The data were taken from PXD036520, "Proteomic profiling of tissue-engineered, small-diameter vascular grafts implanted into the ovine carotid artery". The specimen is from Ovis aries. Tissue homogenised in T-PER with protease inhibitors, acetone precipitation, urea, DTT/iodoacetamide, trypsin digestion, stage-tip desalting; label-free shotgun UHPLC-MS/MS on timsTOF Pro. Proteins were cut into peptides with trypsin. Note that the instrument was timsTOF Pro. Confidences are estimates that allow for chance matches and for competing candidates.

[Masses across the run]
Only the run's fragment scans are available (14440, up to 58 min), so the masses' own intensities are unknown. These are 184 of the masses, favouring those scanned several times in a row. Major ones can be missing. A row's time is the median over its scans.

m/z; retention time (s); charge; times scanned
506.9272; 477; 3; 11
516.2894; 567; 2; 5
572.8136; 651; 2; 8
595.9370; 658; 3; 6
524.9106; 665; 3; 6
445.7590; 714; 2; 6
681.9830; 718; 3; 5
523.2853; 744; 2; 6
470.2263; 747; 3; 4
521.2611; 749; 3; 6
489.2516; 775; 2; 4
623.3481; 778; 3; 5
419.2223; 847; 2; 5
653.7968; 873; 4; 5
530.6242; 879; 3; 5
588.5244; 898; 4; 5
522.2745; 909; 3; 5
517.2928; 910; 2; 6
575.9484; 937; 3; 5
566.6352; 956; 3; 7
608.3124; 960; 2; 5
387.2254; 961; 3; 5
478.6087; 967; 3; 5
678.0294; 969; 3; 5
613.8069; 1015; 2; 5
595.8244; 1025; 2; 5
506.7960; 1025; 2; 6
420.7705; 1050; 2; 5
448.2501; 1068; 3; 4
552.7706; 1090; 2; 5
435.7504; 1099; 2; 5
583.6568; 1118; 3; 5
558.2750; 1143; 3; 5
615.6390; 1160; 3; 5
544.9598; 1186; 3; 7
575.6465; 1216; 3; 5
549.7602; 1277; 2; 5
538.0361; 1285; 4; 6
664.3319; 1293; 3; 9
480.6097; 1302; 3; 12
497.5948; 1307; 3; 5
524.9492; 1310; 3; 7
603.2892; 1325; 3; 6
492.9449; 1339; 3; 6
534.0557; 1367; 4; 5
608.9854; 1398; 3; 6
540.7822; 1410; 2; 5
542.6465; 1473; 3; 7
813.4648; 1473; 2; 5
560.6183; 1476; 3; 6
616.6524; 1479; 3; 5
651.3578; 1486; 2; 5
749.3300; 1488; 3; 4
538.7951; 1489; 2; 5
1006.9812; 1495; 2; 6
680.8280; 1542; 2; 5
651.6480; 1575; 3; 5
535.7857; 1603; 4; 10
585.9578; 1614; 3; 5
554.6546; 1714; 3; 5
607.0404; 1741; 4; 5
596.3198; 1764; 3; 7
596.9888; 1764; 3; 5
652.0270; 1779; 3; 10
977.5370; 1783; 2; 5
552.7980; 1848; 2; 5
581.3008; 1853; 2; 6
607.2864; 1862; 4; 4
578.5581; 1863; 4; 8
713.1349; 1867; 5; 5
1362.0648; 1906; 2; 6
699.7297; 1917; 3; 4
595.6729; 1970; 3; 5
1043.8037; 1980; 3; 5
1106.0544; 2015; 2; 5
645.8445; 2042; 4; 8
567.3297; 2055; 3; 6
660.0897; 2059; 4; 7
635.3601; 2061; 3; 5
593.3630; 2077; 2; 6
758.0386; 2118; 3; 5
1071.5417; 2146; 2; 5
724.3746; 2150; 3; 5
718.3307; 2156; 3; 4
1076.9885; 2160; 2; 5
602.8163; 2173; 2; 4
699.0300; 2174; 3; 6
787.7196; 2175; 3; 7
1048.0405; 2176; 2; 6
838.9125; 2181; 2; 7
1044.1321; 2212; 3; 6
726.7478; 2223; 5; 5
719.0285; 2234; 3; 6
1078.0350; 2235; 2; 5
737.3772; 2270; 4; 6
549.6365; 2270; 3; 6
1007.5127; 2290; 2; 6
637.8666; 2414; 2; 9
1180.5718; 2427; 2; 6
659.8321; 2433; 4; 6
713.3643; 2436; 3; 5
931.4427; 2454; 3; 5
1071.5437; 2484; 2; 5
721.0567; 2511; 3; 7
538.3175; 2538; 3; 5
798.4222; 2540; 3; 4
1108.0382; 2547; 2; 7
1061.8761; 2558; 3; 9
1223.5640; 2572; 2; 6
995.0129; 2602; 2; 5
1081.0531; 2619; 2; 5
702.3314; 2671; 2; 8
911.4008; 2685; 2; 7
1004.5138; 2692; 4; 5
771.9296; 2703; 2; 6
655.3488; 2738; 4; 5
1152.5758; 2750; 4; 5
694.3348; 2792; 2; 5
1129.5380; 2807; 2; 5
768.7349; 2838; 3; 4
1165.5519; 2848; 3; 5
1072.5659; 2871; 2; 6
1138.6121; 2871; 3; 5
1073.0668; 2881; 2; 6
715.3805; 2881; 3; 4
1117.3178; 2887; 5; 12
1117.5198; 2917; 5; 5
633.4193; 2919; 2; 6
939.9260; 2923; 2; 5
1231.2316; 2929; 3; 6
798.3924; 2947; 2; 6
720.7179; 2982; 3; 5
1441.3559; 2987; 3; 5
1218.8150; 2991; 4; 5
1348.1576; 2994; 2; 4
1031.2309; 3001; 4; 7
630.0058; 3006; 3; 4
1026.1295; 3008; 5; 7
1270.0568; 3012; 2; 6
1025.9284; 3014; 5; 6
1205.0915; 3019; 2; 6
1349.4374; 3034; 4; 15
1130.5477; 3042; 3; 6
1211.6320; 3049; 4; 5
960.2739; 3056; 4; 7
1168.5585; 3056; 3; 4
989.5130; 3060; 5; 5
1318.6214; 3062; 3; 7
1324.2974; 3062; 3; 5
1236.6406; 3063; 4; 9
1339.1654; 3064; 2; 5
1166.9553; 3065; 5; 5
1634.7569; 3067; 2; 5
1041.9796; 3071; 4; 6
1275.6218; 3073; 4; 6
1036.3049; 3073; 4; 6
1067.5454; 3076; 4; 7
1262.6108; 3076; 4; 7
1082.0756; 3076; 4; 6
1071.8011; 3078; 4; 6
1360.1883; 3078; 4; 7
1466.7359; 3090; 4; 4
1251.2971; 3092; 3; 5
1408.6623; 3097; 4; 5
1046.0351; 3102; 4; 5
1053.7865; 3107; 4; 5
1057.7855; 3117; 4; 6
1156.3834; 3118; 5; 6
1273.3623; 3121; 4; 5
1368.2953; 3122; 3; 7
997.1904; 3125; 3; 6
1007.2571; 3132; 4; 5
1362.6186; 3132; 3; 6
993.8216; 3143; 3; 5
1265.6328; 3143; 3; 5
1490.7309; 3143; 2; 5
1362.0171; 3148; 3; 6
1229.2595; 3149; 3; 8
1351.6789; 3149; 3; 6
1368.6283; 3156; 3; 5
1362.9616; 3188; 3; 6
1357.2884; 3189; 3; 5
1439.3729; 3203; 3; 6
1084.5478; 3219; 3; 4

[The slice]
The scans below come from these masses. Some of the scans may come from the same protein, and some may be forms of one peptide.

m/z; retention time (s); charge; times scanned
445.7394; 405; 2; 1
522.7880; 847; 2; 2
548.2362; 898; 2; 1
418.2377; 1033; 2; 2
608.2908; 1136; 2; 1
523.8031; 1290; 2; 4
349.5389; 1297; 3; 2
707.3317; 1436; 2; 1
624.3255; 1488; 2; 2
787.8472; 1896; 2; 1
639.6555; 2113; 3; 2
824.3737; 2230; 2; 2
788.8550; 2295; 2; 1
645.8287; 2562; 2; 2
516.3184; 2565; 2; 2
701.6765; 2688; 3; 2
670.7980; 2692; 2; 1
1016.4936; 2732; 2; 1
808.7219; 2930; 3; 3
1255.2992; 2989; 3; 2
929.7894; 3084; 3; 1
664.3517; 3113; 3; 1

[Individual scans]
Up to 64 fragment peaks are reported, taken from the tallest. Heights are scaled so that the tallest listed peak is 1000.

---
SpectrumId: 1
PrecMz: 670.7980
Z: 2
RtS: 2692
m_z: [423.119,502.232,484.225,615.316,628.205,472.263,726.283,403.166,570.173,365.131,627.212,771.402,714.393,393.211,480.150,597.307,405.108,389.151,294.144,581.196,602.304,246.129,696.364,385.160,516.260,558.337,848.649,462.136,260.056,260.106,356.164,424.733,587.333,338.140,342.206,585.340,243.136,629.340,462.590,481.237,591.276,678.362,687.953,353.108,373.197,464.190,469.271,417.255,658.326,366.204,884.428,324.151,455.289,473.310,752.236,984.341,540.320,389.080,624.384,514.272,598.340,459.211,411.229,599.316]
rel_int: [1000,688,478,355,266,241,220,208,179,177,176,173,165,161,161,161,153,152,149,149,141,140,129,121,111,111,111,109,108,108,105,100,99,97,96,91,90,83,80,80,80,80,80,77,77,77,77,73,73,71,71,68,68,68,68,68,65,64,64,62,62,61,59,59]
Call: EIC(+57.02)VLVGFC(+57.02)DE [99%]
Source protein: Prosaposin (JEQ12_012959, A0A835ZK16)
Labelled peaks: 243.14 b2, 260.11 int C(+57.02)V, 365.13 int GFC(+57.02), 385.16 b3-H2O, 403.17 b3, 405.11 y3-H2O, 423.12 y3, 472.26 int C(+57.02)VLV, 484.23 b4-H2O, 502.23 b4, 597.31 b5-H2O, 615.32 b5, 627.21 y5, 696.36 b6-H2O, 714.39 b6, 726.28 y6, 771.40 b7

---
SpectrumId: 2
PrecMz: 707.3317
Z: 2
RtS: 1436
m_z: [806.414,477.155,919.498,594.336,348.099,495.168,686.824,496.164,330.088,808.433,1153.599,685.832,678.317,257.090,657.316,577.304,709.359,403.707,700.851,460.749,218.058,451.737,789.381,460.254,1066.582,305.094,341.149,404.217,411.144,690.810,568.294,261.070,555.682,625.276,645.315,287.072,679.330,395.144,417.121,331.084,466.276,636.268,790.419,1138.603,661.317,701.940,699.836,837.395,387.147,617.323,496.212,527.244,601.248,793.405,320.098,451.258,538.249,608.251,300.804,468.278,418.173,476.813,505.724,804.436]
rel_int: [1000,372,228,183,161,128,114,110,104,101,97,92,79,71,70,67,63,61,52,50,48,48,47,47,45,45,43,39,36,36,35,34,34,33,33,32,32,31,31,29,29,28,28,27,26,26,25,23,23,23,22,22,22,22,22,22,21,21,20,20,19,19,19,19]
Call: (+43.01)-GC(+57.02)SFLPDQYRK [90%]
Source protein: Prosaposin (JEQ12_012959, A0A835ZK16)
Labelled peaks: 261.07 b2, 320.10 a3, 330.09 b3-H2O, 348.10 b3, 403.71 y6(2+), 451.74 y7-NH3(2+), 460.25 y7(2+), 466.28 y3, 477.16 b4-H2O, 495.17 b4, 568.29 y9-H2O(2+), 577.30 y9(2+), 594.34 y4, 608.25 b5, 625.28 b10-H2O(2+), 657.32 y10(2+), 709.36 y5, 789.38 y6-NH3, 806.41 y6, 919.50 y7, 1066.58 y8, 1153.60 y9

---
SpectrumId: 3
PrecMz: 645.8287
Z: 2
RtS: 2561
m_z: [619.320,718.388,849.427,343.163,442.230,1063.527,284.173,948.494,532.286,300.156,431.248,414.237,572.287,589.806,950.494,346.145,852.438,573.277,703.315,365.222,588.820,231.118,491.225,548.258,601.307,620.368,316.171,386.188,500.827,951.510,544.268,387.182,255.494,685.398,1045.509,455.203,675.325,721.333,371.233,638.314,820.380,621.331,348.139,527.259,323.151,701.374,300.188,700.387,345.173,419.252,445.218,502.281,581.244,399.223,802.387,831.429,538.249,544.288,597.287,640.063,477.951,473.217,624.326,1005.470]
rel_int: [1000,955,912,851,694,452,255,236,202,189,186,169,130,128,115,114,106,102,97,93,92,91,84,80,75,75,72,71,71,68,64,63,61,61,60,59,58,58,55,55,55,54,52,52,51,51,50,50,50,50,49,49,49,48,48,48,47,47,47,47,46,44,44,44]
Call: (+43.01)-ALDVMVSTFHK [90%]
Source protein: Protein S100 (JEQ12_000901, A0A6P3DZN7)
Labelled peaks: 231.12 int VM, 284.17 y2, 343.16 b3, 346.15 int DVM, 414.24 a4, 431.25 y3, 442.23 b4, 473.22 int STFH, 532.29 y4, 573.28 b5, 601.31 y5-H2O, 619.32 y5, 700.39 y6-H2O, 701.37 y6-NH3, 718.39 y6, 831.43 y7-H2O, 849.43 y7, 948.49 y8, 1045.51 y9-H2O, 1063.53 y9

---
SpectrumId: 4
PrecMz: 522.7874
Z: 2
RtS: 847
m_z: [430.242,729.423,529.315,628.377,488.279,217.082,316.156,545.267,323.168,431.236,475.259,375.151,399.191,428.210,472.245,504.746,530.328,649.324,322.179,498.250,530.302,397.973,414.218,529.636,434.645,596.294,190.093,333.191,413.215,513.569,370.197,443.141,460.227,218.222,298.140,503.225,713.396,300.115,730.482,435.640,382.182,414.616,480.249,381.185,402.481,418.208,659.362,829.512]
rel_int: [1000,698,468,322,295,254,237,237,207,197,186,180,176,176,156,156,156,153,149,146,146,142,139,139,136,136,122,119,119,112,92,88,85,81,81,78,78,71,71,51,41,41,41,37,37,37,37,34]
Call: TDVTVVPASR [99%]
Source protein: Isovaleryl-CoA dehydrogenase, mitochondrial (JEQ12_018098, A0A836A2M3)
Labelled peaks: 217.08 b2, 298.14 b3-H2O, 316.16 b3, 333.19 y3, 399.19 b4-H2O, 413.22 y4-NH3, 430.24 y4, 498.25 b5-H2O, 529.32 y5, 628.38 y6, 729.42 y7

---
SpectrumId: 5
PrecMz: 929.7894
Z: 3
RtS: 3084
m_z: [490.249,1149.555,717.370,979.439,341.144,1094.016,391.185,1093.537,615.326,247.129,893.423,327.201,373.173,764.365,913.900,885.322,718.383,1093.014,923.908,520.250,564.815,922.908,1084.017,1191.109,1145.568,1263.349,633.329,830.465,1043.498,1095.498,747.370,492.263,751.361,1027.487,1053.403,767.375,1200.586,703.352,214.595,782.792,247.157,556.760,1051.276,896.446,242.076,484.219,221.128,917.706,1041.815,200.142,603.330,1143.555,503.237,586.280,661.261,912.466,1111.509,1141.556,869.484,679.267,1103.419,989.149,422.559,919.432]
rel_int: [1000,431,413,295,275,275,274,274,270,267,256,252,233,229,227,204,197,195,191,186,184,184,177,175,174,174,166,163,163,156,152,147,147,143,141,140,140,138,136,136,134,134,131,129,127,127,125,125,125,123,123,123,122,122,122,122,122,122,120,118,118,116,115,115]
Call: TLSSMIMEDTSGDYKNALLNLVGSDL [90%]
Source protein: Uncharacterized protein (LOC101114082, A0AC11D7C3)
Labelled peaks: 247.13 y2, 327.20 int NLV, 373.17 y4-H2O, 391.19 y4, 490.25 y5, 520.25 b5, 603.33 y6, 615.33 b6-H2O, 633.33 b6, 717.37 y7, 764.37 b7, 830.47 y8, 893.42 b8, 913.90 b17-H2O(2+), 922.91 b17(2+), 979.44 b18(2+), 1027.49 b19-NH3(2+), 1084.02 b20-H2O(2+), 1093.01 b20(2+), 1149.56 b21(2+)

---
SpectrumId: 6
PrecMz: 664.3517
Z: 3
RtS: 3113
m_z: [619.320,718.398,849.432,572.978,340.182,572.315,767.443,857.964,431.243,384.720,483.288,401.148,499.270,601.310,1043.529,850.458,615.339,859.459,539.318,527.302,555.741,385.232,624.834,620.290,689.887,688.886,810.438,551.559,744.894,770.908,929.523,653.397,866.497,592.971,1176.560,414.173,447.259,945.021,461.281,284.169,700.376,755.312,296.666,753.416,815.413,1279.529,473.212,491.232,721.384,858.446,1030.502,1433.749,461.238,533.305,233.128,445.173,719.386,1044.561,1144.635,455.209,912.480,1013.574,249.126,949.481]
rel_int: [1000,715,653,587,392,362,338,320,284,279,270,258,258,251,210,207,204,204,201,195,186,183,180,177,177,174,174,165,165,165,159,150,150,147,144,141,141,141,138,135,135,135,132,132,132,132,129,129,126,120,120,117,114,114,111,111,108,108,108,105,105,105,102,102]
Relative to scan 3, this peptide measures about 700.39 Da heavier. Recurring here: scan 3's y2, y3, y5, y6 and y7.
Call: (+42.01)-AYPLEKALDVMVSTFHK [90%]
Source protein: Protein S100 (JEQ12_000901, A0A6P3DZN7)
Labelled peaks: 249.13 a2, 284.17 y2, 431.24 y3, 473.21 int STFH, 539.32 int PLEKA, 572.32 y15(3+), 601.31 y5-H2O, 619.32 y5, 700.38 y6-H2O, 718.40 y6, 721.38 b13-H2O(2+), 849.43 y7, 857.96 y15(2+), 1043.53 b9

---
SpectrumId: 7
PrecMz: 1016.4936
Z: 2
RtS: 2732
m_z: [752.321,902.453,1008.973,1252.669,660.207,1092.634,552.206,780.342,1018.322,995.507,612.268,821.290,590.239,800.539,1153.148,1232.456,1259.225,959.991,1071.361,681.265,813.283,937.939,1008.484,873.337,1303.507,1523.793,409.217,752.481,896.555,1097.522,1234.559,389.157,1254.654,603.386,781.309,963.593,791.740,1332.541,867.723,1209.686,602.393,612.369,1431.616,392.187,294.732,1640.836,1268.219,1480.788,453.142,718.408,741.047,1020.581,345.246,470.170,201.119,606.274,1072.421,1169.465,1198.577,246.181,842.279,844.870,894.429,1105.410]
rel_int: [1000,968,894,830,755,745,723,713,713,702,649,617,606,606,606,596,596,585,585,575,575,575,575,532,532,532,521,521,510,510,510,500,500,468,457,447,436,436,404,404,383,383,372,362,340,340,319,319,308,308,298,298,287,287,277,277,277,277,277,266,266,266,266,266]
Call: DIYC(+57.02)EVC(+57.02)EYVVKEVVK [99%]
Source protein: Prosaposin (JEQ12_012959, A0A835ZK16)
Labelled peaks: 201.12 a2, 246.18 y2, 345.25 y3, 392.19 b3, 552.21 b4, 602.39 y5, 681.27 b5, 780.34 b6, 800.54 y7, 902.45 y14(2+), 963.59 y8, 1092.63 y9, 1232.46 b9, 1252.67 y10, 1480.79 y12, 1640.84 y13

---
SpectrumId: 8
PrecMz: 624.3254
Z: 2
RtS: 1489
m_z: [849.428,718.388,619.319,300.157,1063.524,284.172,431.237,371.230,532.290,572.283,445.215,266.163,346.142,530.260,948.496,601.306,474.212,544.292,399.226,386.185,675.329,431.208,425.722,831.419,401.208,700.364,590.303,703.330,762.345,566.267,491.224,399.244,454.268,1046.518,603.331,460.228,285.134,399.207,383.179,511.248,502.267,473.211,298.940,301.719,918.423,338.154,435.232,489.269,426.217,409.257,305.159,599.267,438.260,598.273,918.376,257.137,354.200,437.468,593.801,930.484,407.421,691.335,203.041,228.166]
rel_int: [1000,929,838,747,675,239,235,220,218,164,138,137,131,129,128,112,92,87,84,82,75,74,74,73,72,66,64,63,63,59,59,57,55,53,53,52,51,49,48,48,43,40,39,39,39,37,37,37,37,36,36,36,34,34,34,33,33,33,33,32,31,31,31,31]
Compared with scan 3, this peptide measures about 43.01 Da lighter. The peaks in common include scan 3's y2, y4, y5, y6, y7, y8 and y9. Shifted by that mass: that scan's b3 to 300.16, b4 to 399.23, b5 to 530.26.
Call: ALDVMVSTFHK [99%]
Source protein: Protein S100 (JEQ12_000901, A0A6P3DZN7)
Labelled peaks: 266.16 y2-H2O, 284.17 y2, 285.13 int FH, 300.16 b3, 346.14 int DVM, 371.23 a4, 386.19 int TFH, 399.23 b4, 431.24 y3, 445.22 int DVMV, 473.21 int STFH, 502.27 a5, 530.26 b5, 532.29 y4, 601.31 y5-H2O, 619.32 y5, 718.39 y6, 831.42 y7-H2O, 849.43 y7, 930.48 y8-H2O, 948.50 y8, 1063.52 y9

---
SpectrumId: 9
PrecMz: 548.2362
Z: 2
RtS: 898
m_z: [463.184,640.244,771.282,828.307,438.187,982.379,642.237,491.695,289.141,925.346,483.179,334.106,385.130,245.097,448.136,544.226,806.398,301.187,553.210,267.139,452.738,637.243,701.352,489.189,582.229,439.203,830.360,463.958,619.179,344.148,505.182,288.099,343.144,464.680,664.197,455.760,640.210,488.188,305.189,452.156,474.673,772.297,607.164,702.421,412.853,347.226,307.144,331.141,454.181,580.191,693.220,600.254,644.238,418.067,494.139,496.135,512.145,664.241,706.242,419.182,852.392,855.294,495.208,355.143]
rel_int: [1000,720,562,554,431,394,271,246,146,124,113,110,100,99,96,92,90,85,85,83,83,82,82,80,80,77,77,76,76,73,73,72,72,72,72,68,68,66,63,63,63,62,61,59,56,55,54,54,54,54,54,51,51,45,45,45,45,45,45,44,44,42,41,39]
Call: LGPGMSDMC(+57.02)K [99%]
Source protein: Prosaposin (JEQ12_012959, A0A835ZK16)
Labelled peaks: 307.14 y2, 334.11 int MSD, 343.14 int GPGM, 438.19 y3, 454.18 y8-H2O(2+), 463.18 y8(2+), 483.18 y9-NH3(2+), 491.70 y9(2+), 494.14 int SDMC(+57.02), 553.21 y4, 640.24 y5, 771.28 y6, 828.31 y7, 982.38 y9

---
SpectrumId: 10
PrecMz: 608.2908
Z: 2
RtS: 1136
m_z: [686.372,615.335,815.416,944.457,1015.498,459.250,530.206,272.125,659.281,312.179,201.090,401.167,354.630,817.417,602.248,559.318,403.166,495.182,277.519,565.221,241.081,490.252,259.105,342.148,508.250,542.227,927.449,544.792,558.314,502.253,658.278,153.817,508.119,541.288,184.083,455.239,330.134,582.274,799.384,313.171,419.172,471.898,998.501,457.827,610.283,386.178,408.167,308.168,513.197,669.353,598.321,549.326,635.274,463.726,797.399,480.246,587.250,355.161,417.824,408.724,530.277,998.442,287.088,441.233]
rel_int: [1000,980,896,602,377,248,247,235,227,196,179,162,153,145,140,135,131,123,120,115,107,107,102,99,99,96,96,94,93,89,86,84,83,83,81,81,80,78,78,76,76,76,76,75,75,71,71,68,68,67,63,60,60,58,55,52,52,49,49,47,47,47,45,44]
Call: (+42.01)-SAAEEAGVFHR [99%]
Source protein: Calcineurin like phosphoesterase domain containing 1 (CPPED1, A0AC11C2M2)
Labelled peaks: 201.09 b2, 272.13 b3, 308.17 y5(2+), 312.18 y2, 401.17 b4, 441.23 y3-H2O, 459.25 y3, 463.73 y8-H2O(2+), 508.25 y9(2+), 530.21 b5, 541.29 y4-NH3, 558.31 y4, 598.32 y5-NH3, 615.34 y5, 658.28 b7, 669.35 y6-NH3, 686.37 y6, 797.40 y7-H2O, 815.42 y7, 944.46 y8, 1015.50 y9

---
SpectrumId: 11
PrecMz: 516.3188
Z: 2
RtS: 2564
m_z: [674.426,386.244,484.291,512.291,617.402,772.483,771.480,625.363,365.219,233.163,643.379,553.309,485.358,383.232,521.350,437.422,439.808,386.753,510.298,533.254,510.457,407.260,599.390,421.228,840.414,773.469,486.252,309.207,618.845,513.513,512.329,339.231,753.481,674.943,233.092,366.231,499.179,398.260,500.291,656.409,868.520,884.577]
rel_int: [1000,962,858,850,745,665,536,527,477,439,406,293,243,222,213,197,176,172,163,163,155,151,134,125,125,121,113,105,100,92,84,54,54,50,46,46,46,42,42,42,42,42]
Call: FLPGPLFLK [99%]
Source protein: Uncharacterized protein (LOC114116333, A0AC11B8Z4)
Labelled peaks: 233.16 a2, 309.21 y5(2+), 365.22 int LPGP, 386.24 y7(2+), 407.26 y3, 484.29 a5, 512.29 b5, 617.40 y5, 625.36 b6, 674.43 y6, 771.48 y7, 884.58 y8

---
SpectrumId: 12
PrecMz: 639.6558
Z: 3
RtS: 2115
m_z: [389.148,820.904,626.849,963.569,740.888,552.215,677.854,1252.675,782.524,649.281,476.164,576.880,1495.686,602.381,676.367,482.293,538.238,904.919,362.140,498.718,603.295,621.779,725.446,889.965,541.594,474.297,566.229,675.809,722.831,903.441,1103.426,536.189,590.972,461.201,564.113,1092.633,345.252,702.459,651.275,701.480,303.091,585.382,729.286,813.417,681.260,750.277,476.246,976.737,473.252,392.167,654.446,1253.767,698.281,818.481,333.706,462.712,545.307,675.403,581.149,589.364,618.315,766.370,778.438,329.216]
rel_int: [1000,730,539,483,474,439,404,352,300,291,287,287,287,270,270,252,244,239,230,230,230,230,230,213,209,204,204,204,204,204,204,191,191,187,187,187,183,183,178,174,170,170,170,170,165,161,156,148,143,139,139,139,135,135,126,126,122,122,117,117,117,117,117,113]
Relative to scan 7, this peptide measures about 115.03 Da lighter. Shared peaks include scan 7's y3, y5, y9 and y10. Shifted by that mass: scan 7's b5 to 566.23 (b4 here).
Call: IYC(+57.02)EVC(+57.02)EYVVKEVVK [99%]
Source protein: Prosaposin (JEQ12_012959, A0A835ZK16)
Labelled peaks: 345.25 y3, 389.15 int C(+57.02)EV, 474.30 y4, 482.29 y8(2+), 552.22 int YC(+57.02)EV, 566.23 b4, 602.38 y5, 618.32 y10-NH3(2+), 676.37 y11(2+), 740.89 y12(2+), 782.52 y7-H2O, 820.90 y13(2+), 963.57 y8, 1092.63 y9, 1252.68 y10

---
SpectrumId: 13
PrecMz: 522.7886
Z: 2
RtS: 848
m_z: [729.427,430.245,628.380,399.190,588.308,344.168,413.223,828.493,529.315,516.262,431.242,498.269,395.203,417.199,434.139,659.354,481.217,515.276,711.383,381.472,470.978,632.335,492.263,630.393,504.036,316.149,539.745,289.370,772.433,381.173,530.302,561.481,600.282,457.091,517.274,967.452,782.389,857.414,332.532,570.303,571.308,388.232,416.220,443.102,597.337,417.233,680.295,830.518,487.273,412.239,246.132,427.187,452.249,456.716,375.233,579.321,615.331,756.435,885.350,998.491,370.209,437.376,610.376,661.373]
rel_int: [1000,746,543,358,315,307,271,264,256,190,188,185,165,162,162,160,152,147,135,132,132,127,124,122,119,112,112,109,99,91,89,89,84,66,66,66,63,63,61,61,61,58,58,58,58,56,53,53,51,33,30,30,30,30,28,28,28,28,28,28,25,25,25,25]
The same precursor as scan 4 and at about the same time. The peaks in common include scan 4's b3, y4, y5, y6 and y7.
Call: TDVTVVPASR [99%]
Source protein: Isovaleryl-CoA dehydrogenase, mitochondrial (JEQ12_018098, A0A836A2M3)
Labelled peaks: 316.15 b3, 399.19 b4-H2O, 417.20 b4, 430.25 y4, 516.26 b5, 529.32 y5, 610.38 y6-H2O, 615.33 b6, 628.38 y6, 729.43 y7, 828.49 y8

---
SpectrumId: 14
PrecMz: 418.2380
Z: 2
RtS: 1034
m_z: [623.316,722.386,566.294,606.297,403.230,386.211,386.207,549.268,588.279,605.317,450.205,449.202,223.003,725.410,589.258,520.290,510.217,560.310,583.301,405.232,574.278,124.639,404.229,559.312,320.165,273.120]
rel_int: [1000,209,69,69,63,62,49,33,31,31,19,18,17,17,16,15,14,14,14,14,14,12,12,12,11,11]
Call: LVGYLDR [99%]
Source protein: Prosaposin (JEQ12_012959, A0A835ZK16)
Labelled peaks: 273.12 y2-NH3, 386.21 y3-NH3, 403.23 y3, 449.20 int GYLD, 549.27 y4-NH3, 566.29 y4, 606.30 y5-NH3, 623.32 y5, 722.39 y6

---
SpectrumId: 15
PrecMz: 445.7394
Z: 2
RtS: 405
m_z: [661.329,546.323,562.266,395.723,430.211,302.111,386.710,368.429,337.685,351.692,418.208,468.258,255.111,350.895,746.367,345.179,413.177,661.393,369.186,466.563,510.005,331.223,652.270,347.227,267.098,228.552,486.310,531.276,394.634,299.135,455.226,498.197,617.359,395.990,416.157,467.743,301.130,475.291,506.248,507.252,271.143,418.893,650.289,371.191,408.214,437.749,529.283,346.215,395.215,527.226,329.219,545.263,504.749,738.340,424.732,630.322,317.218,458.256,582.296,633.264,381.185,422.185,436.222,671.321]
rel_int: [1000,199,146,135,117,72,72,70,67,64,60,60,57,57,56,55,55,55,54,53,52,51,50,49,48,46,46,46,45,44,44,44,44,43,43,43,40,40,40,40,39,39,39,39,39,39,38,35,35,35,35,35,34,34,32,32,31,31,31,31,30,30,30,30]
Call: TKVDWNK [90%]
Source protein: F-actin-capping protein subunit alpha (JEQ12_000684, A0A6P3E497)
Labelled peaks: 329.22 b3, 395.22 y6(2+), 416.16 int DWN, 430.21 y3-NH3, 562.27 y4, 630.32 b5, 661.33 y5

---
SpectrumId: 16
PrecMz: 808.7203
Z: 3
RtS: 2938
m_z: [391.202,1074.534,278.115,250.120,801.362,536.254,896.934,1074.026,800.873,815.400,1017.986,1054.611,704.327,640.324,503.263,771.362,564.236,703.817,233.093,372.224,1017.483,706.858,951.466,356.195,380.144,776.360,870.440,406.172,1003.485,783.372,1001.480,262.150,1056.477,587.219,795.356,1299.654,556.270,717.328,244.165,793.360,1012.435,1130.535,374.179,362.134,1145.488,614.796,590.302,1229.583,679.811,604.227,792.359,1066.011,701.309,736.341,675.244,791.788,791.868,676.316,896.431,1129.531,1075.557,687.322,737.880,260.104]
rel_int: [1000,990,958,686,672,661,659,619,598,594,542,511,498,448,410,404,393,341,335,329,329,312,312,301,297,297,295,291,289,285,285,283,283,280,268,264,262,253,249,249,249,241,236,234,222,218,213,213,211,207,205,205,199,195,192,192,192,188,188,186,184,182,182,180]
Call: NYINQYSEIAVQMVMHMQPK [99%]
Source protein: Prosaposin (JEQ12_012959, A0A835ZK16)
Labelled peaks: 244.17 y2, 250.12 a2, 260.10 b2-H2O, 278.12 b2, 356.20 int INQ, 362.13 int YSE-H2O, 372.22 y3, 380.14 int YSE, 391.20 b3, 406.17 int NQY, 503.26 y4, 614.80 y10(2+), 640.32 y5, 706.86 y12(2+), 771.36 y6, 870.44 y7, 896.43 y15(2+), 951.47 y16-H2O(2+), 1001.48 y8, 1012.44 b8, 1017.48 y17(2+), 1017.99 y17(2+) M+1, 1074.03 y18(2+), 1074.53 y18(2+) M+1, 1129.53 y9, 1130.54 b19-H2O(2+), 1299.65 y11

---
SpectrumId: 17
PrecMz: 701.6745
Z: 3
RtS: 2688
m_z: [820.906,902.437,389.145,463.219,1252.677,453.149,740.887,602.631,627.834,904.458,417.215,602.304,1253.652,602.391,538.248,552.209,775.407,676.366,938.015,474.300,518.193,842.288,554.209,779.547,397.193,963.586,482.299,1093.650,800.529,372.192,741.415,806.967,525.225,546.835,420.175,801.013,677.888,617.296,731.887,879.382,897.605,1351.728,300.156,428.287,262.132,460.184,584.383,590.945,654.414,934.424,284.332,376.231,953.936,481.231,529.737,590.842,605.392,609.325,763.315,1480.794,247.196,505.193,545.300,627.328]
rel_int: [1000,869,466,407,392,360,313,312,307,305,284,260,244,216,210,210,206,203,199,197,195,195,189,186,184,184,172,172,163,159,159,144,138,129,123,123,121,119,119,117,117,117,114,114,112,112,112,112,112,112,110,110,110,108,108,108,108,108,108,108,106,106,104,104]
Relative to scan 7, this peptide measures about 71.03 Da heavier. The peaks in common include that scan's y5, y7, y8, y10, y12 and y14(2+). Moved by the same mass: scan 7's b3 to 463.22 (b4 here).
Call: ADIYC(+57.02)EVC(+57.02)EYVVKEVVK [99%]
Source protein: Prosaposin (JEQ12_012959, A0A835ZK16)
Labelled peaks: 300.16 b3, 463.22 b4, 474.30 y4, 482.30 y8(2+), 518.19 int EVC(+57.02)E, 552.21 int DIYC(+57.02), 584.38 y5-H2O, 602.39 y5, 676.37 y11(2+), 731.89 y12-H2O(2+), 740.89 y12(2+), 800.53 y7, 820.91 y13(2+), 902.44 y14(2+), 963.59 y8, 1252.68 y10, 1351.73 y11, 1480.79 y12

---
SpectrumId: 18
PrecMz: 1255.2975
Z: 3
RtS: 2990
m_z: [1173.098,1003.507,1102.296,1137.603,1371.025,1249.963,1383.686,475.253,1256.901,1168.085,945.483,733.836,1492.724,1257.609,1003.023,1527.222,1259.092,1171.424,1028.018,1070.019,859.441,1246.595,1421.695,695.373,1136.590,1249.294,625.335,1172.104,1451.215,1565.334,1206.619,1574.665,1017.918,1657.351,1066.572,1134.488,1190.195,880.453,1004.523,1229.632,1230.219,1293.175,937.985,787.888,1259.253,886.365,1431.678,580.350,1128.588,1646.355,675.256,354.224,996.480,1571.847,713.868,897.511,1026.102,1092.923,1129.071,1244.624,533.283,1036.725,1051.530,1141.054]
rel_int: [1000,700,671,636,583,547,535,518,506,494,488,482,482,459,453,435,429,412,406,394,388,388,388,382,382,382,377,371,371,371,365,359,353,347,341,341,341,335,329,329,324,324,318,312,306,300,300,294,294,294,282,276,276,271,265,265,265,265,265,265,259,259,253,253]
Call: ILVC(+57.02)LLQGSRDDLSGYVDPGLALQDAQDLYAAGEK [60%]
Source protein: Uncharacterized protein (LOC101114082, A0AC11D7C3), if the peptide is right
Labelled peaks: 475.25 y5, 580.35 int PGLALQ, 880.45 y17(2+), 897.51 b8, 945.48 b17(2+), 1003.02 b18(2+), 1051.53 b19(2+), 1136.59 b21(2+), 1141.05 y22(2+), 1172.10 b22(2+), 1246.60 y24-NH3(2+), 1249.29 precursor-H2O(3+), 1421.70 y13, 1492.72 y14

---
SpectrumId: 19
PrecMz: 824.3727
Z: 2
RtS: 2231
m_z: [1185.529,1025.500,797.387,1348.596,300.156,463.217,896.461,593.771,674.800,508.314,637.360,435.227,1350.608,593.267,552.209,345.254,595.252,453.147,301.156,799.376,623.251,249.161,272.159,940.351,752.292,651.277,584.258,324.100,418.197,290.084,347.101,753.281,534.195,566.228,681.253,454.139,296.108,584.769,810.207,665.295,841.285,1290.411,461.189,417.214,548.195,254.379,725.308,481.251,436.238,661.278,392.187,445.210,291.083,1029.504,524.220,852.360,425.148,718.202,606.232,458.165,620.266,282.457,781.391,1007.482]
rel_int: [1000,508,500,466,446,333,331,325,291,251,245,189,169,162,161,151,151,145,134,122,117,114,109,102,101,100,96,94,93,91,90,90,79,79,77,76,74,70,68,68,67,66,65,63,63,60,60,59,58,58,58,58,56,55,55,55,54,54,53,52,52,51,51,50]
Against scan 17, this peptide measures about 455.27 Da lighter. Recurring here: scan 17's b3 and b4. Shifted by that mass, divided by the ion's charge: scan 17's y7 to 345.25 (y3 here), y8 to 508.31 (y4 here), y11 to 896.46 (y7 here), y12 to 1025.50 (y8 here), y13(2+) to 593.27 (y9(2+) here).
Call: ADIYC(+57.02)EVC(+57.02)EYVVK [99%]
Source protein: Prosaposin (JEQ12_012959, A0A835ZK16)
Labelled peaks: 272.16 a3, 296.11 int YC(+57.02)-CO, 300.16 b3, 324.10 int YC(+57.02), 345.25 y3, 435.23 a4, 445.21 b4-H2O, 453.15 int YC(+57.02)E, 463.22 b4, 508.31 y4, 552.21 int DIYC(+57.02), 566.23 int IYC(+57.02)E, 584.26 y9-H2O(2+), 593.27 y9(2+), 595.25 a5, 623.25 b5, 637.36 y5, 674.80 y10(2+), 752.29 b6, 797.39 y6, 896.46 y7, 1007.48 y8-H2O, 1025.50 y8, 1185.53 y9, 1348.60 y10

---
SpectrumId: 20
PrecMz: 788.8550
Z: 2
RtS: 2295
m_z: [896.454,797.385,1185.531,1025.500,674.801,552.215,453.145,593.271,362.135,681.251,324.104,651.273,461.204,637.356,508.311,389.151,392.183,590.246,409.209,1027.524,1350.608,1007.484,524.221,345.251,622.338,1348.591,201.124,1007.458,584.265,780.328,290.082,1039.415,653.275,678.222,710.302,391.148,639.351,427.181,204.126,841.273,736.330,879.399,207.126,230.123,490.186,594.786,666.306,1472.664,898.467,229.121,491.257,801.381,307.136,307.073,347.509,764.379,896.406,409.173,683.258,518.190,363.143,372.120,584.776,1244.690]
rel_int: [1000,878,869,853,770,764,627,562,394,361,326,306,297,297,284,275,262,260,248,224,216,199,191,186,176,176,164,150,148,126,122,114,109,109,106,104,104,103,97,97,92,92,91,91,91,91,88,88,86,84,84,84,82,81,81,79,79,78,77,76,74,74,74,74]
Against scan 19, this peptide measures about 71.04 Da lighter. The peaks in common include that scan's y5, y6, y7, y8, y9, y9(2+), y10 and y10(2+). Shifted by that mass: scan 19's b3 to 229.12 (b2 here), b4 to 392.18 (b3 here), b5 to 552.22 (b4 here), b6 to 681.25 (b5 here).
Call: DIYC(+57.02)EVC(+57.02)EYVVK [99%]
Source protein: Prosaposin (JEQ12_012959, A0A835ZK16)
Labelled peaks: 201.12 a2, 229.12 b2, 290.08 int C(+57.02)E, 324.10 int YC(+57.02), 345.25 y3, 389.15 int C(+57.02)EV, 392.18 b3, 453.15 int YC(+57.02)E, 508.31 y4, 518.19 int EVC(+57.02)E, 524.22 a4, 552.22 b4, 584.27 y9-H2O(2+), 593.27 y9(2+), 637.36 y5, 674.80 y10(2+), 681.25 b5, 780.33 b6, 797.39 y6, 896.45 y7, 1007.48 y8-H2O, 1025.50 y8, 1185.53 y9, 1348.59 y10

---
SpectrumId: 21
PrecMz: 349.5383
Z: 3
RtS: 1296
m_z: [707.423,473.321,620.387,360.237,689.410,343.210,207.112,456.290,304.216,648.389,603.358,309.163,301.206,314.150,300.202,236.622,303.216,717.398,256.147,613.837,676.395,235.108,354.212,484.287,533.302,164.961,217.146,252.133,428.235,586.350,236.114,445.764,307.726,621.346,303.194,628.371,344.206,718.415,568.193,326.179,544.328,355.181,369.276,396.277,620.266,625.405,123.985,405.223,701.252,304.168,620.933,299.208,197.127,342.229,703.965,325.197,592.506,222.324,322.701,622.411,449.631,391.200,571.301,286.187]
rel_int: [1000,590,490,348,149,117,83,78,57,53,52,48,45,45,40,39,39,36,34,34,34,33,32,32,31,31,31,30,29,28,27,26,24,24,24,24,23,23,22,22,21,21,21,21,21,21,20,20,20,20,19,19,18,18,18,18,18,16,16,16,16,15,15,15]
Call: ELPSFLGKR [99%]
Source protein: Protein S100 (JEQ12_000901, A0A6P3DZN7)
Labelled peaks: 207.11 int SF-CO, 235.11 int SF, 286.19 y2-NH3, 299.21 int LGK, 303.22 y2, 342.23 y3-H2O, 343.21 y3-NH3, 354.21 y6(2+), 360.24 y3, 428.24 b8-NH3(2+), 456.29 y4-NH3, 473.32 y4, 603.36 y5-NH3, 620.39 y5, 689.41 y6-H2O, 707.42 y6

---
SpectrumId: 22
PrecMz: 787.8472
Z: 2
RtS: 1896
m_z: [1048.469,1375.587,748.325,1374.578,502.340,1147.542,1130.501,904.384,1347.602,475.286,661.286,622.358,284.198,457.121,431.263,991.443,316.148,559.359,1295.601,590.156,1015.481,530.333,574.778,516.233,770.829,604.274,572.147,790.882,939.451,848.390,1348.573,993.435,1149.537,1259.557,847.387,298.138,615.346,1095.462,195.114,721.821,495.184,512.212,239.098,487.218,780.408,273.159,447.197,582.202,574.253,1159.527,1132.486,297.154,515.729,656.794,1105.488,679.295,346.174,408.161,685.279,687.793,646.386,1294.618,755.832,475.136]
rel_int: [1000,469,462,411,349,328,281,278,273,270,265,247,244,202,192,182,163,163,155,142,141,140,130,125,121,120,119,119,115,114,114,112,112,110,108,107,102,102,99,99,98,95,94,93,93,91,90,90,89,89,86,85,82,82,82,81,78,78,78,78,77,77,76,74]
Call: SIDEDDDYFNLTK [99%]
Source protein: Calcineurin like phosphoesterase domain containing 1 (CPPED1, A0AC11C2M2)
Labelled peaks: 298.14 b3-H2O, 316.15 b3, 475.29 y4, 622.36 y5, 687.79 y11(2+), 1015.48 y8, 1130.50 y9, 1259.56 y10, 1374.58 y11, 1375.59 y11 M+1

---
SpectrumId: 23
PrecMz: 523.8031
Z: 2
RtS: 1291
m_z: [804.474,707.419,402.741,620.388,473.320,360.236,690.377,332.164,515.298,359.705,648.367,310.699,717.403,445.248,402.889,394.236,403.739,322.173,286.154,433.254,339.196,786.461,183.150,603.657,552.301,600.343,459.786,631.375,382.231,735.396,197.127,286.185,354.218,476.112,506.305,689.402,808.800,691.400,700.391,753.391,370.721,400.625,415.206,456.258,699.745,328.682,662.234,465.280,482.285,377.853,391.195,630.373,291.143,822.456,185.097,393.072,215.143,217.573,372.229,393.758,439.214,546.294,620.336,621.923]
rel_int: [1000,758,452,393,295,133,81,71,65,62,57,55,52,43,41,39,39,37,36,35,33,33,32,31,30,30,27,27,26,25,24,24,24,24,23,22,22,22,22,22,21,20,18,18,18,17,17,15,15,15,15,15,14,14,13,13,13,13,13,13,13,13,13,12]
The same neutral mass as scan 21, in a different charge state and at about the same time. Shared peaks include scan 21's y3, y4, y5, y6 and y6(2+).
Call: ELPSFLGKR [99%]
Source protein: Protein S100 (JEQ12_000901, A0A6P3DZN7)
Labelled peaks: 286.19 y2-NH3, 310.70 y5(2+), 322.17 b3-H2O, 332.16 int PSF, 354.22 y6(2+), 360.24 y3, 402.74 y7(2+), 445.25 int LPSF, 473.32 y4, 620.39 y5, 707.42 y6, 786.46 y7-H2O, 804.47 y7

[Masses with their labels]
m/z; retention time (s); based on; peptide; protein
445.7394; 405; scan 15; TKVDWNK; F-actin-capping protein subunit alpha (A0A6P3E497)
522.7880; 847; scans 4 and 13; TDVTVVPASR; Isovaleryl-CoA dehydrogenase, mitochondrial (A0A836A2M3)
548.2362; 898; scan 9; LGPGMSDMC(+57.02)K; Prosaposin (A0A835ZK16)
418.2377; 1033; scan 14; LVGYLDR; Prosaposin (A0A835ZK16)
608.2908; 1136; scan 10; (+42.01)-SAAEEAGVFHR; CPPED1
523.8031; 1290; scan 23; ELPSFLGKR; Protein S100 (A0A6P3DZN7)
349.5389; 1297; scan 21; ELPSFLGKR; Protein S100 (A0A6P3DZN7)
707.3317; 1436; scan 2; (+43.01)-GC(+57.02)SFLPDQYRK; Prosaposin (A0A835ZK16)
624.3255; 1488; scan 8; ALDVMVSTFHK; Protein S100 (A0A6P3DZN7)
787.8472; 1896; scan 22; SIDEDDDYFNLTK; CPPED1
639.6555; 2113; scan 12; IYC(+57.02)EVC(+57.02)EYVVKEVVK; Prosaposin (A0A835ZK16)
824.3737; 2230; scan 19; ADIYC(+57.02)EVC(+57.02)EYVVK; Prosaposin (A0A835ZK16)
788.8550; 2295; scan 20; DIYC(+57.02)EVC(+57.02)EYVVK; Prosaposin (A0A835ZK16)
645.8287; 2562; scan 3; (+43.01)-ALDVMVSTFHK; Protein S100 (A0A6P3DZN7)
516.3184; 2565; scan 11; FLPGPLFLK; Uncharacterized protein (A0AC11B8Z4)
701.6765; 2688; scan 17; ADIYC(+57.02)EVC(+57.02)EYVVKEVVK; Prosaposin (A0A835ZK16)
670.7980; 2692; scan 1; EIC(+57.02)VLVGFC(+57.02)DE; Prosaposin (A0A835ZK16)
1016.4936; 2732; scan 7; DIYC(+57.02)EVC(+57.02)EYVVKEVVK; Prosaposin (A0A835ZK16)
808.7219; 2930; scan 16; NYINQYSEIAVQMVMHMQPK; Prosaposin (A0A835ZK16)
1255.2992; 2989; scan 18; ILVC(+57.02)LLQGSRDDLSGYVDPGLALQDAQDLYAAGEK (uncertain); Uncharacterized protein (A0AC11D7C3), if the peptide is right
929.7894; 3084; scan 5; TLSSMIMEDTSGDYKNALLNLVGSDL; Uncharacterized protein (A0AC11D7C3)
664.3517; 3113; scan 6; (+42.01)-AYPLEKALDVMVSTFHK; Protein S100 (A0A6P3DZN7)

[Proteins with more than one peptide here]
- Scans 1, 2, 7, 9, 12, 14, 16, 17, 19 and 20: 10 peptides of Prosaposin (JEQ12_012959, A0A835ZK16). These scans cover residues 234-274, 312-328, 416-422 and 440-450 of its 525 residues.
- Scans 3, 6, 8, 21 and 23: 3 peptides of Protein S100 (JEQ12_000901, A0A6P3DZN7). These scans cover residues 2-18 and 41-49 of its 101 residues.
- Scans 10 and 22: 2 peptides of Calcineurin like phosphoesterase domain containing 1 (CPPED1, A0AC11C2M2). These scans cover residues 2-12 and 212-224 of its 313 residues.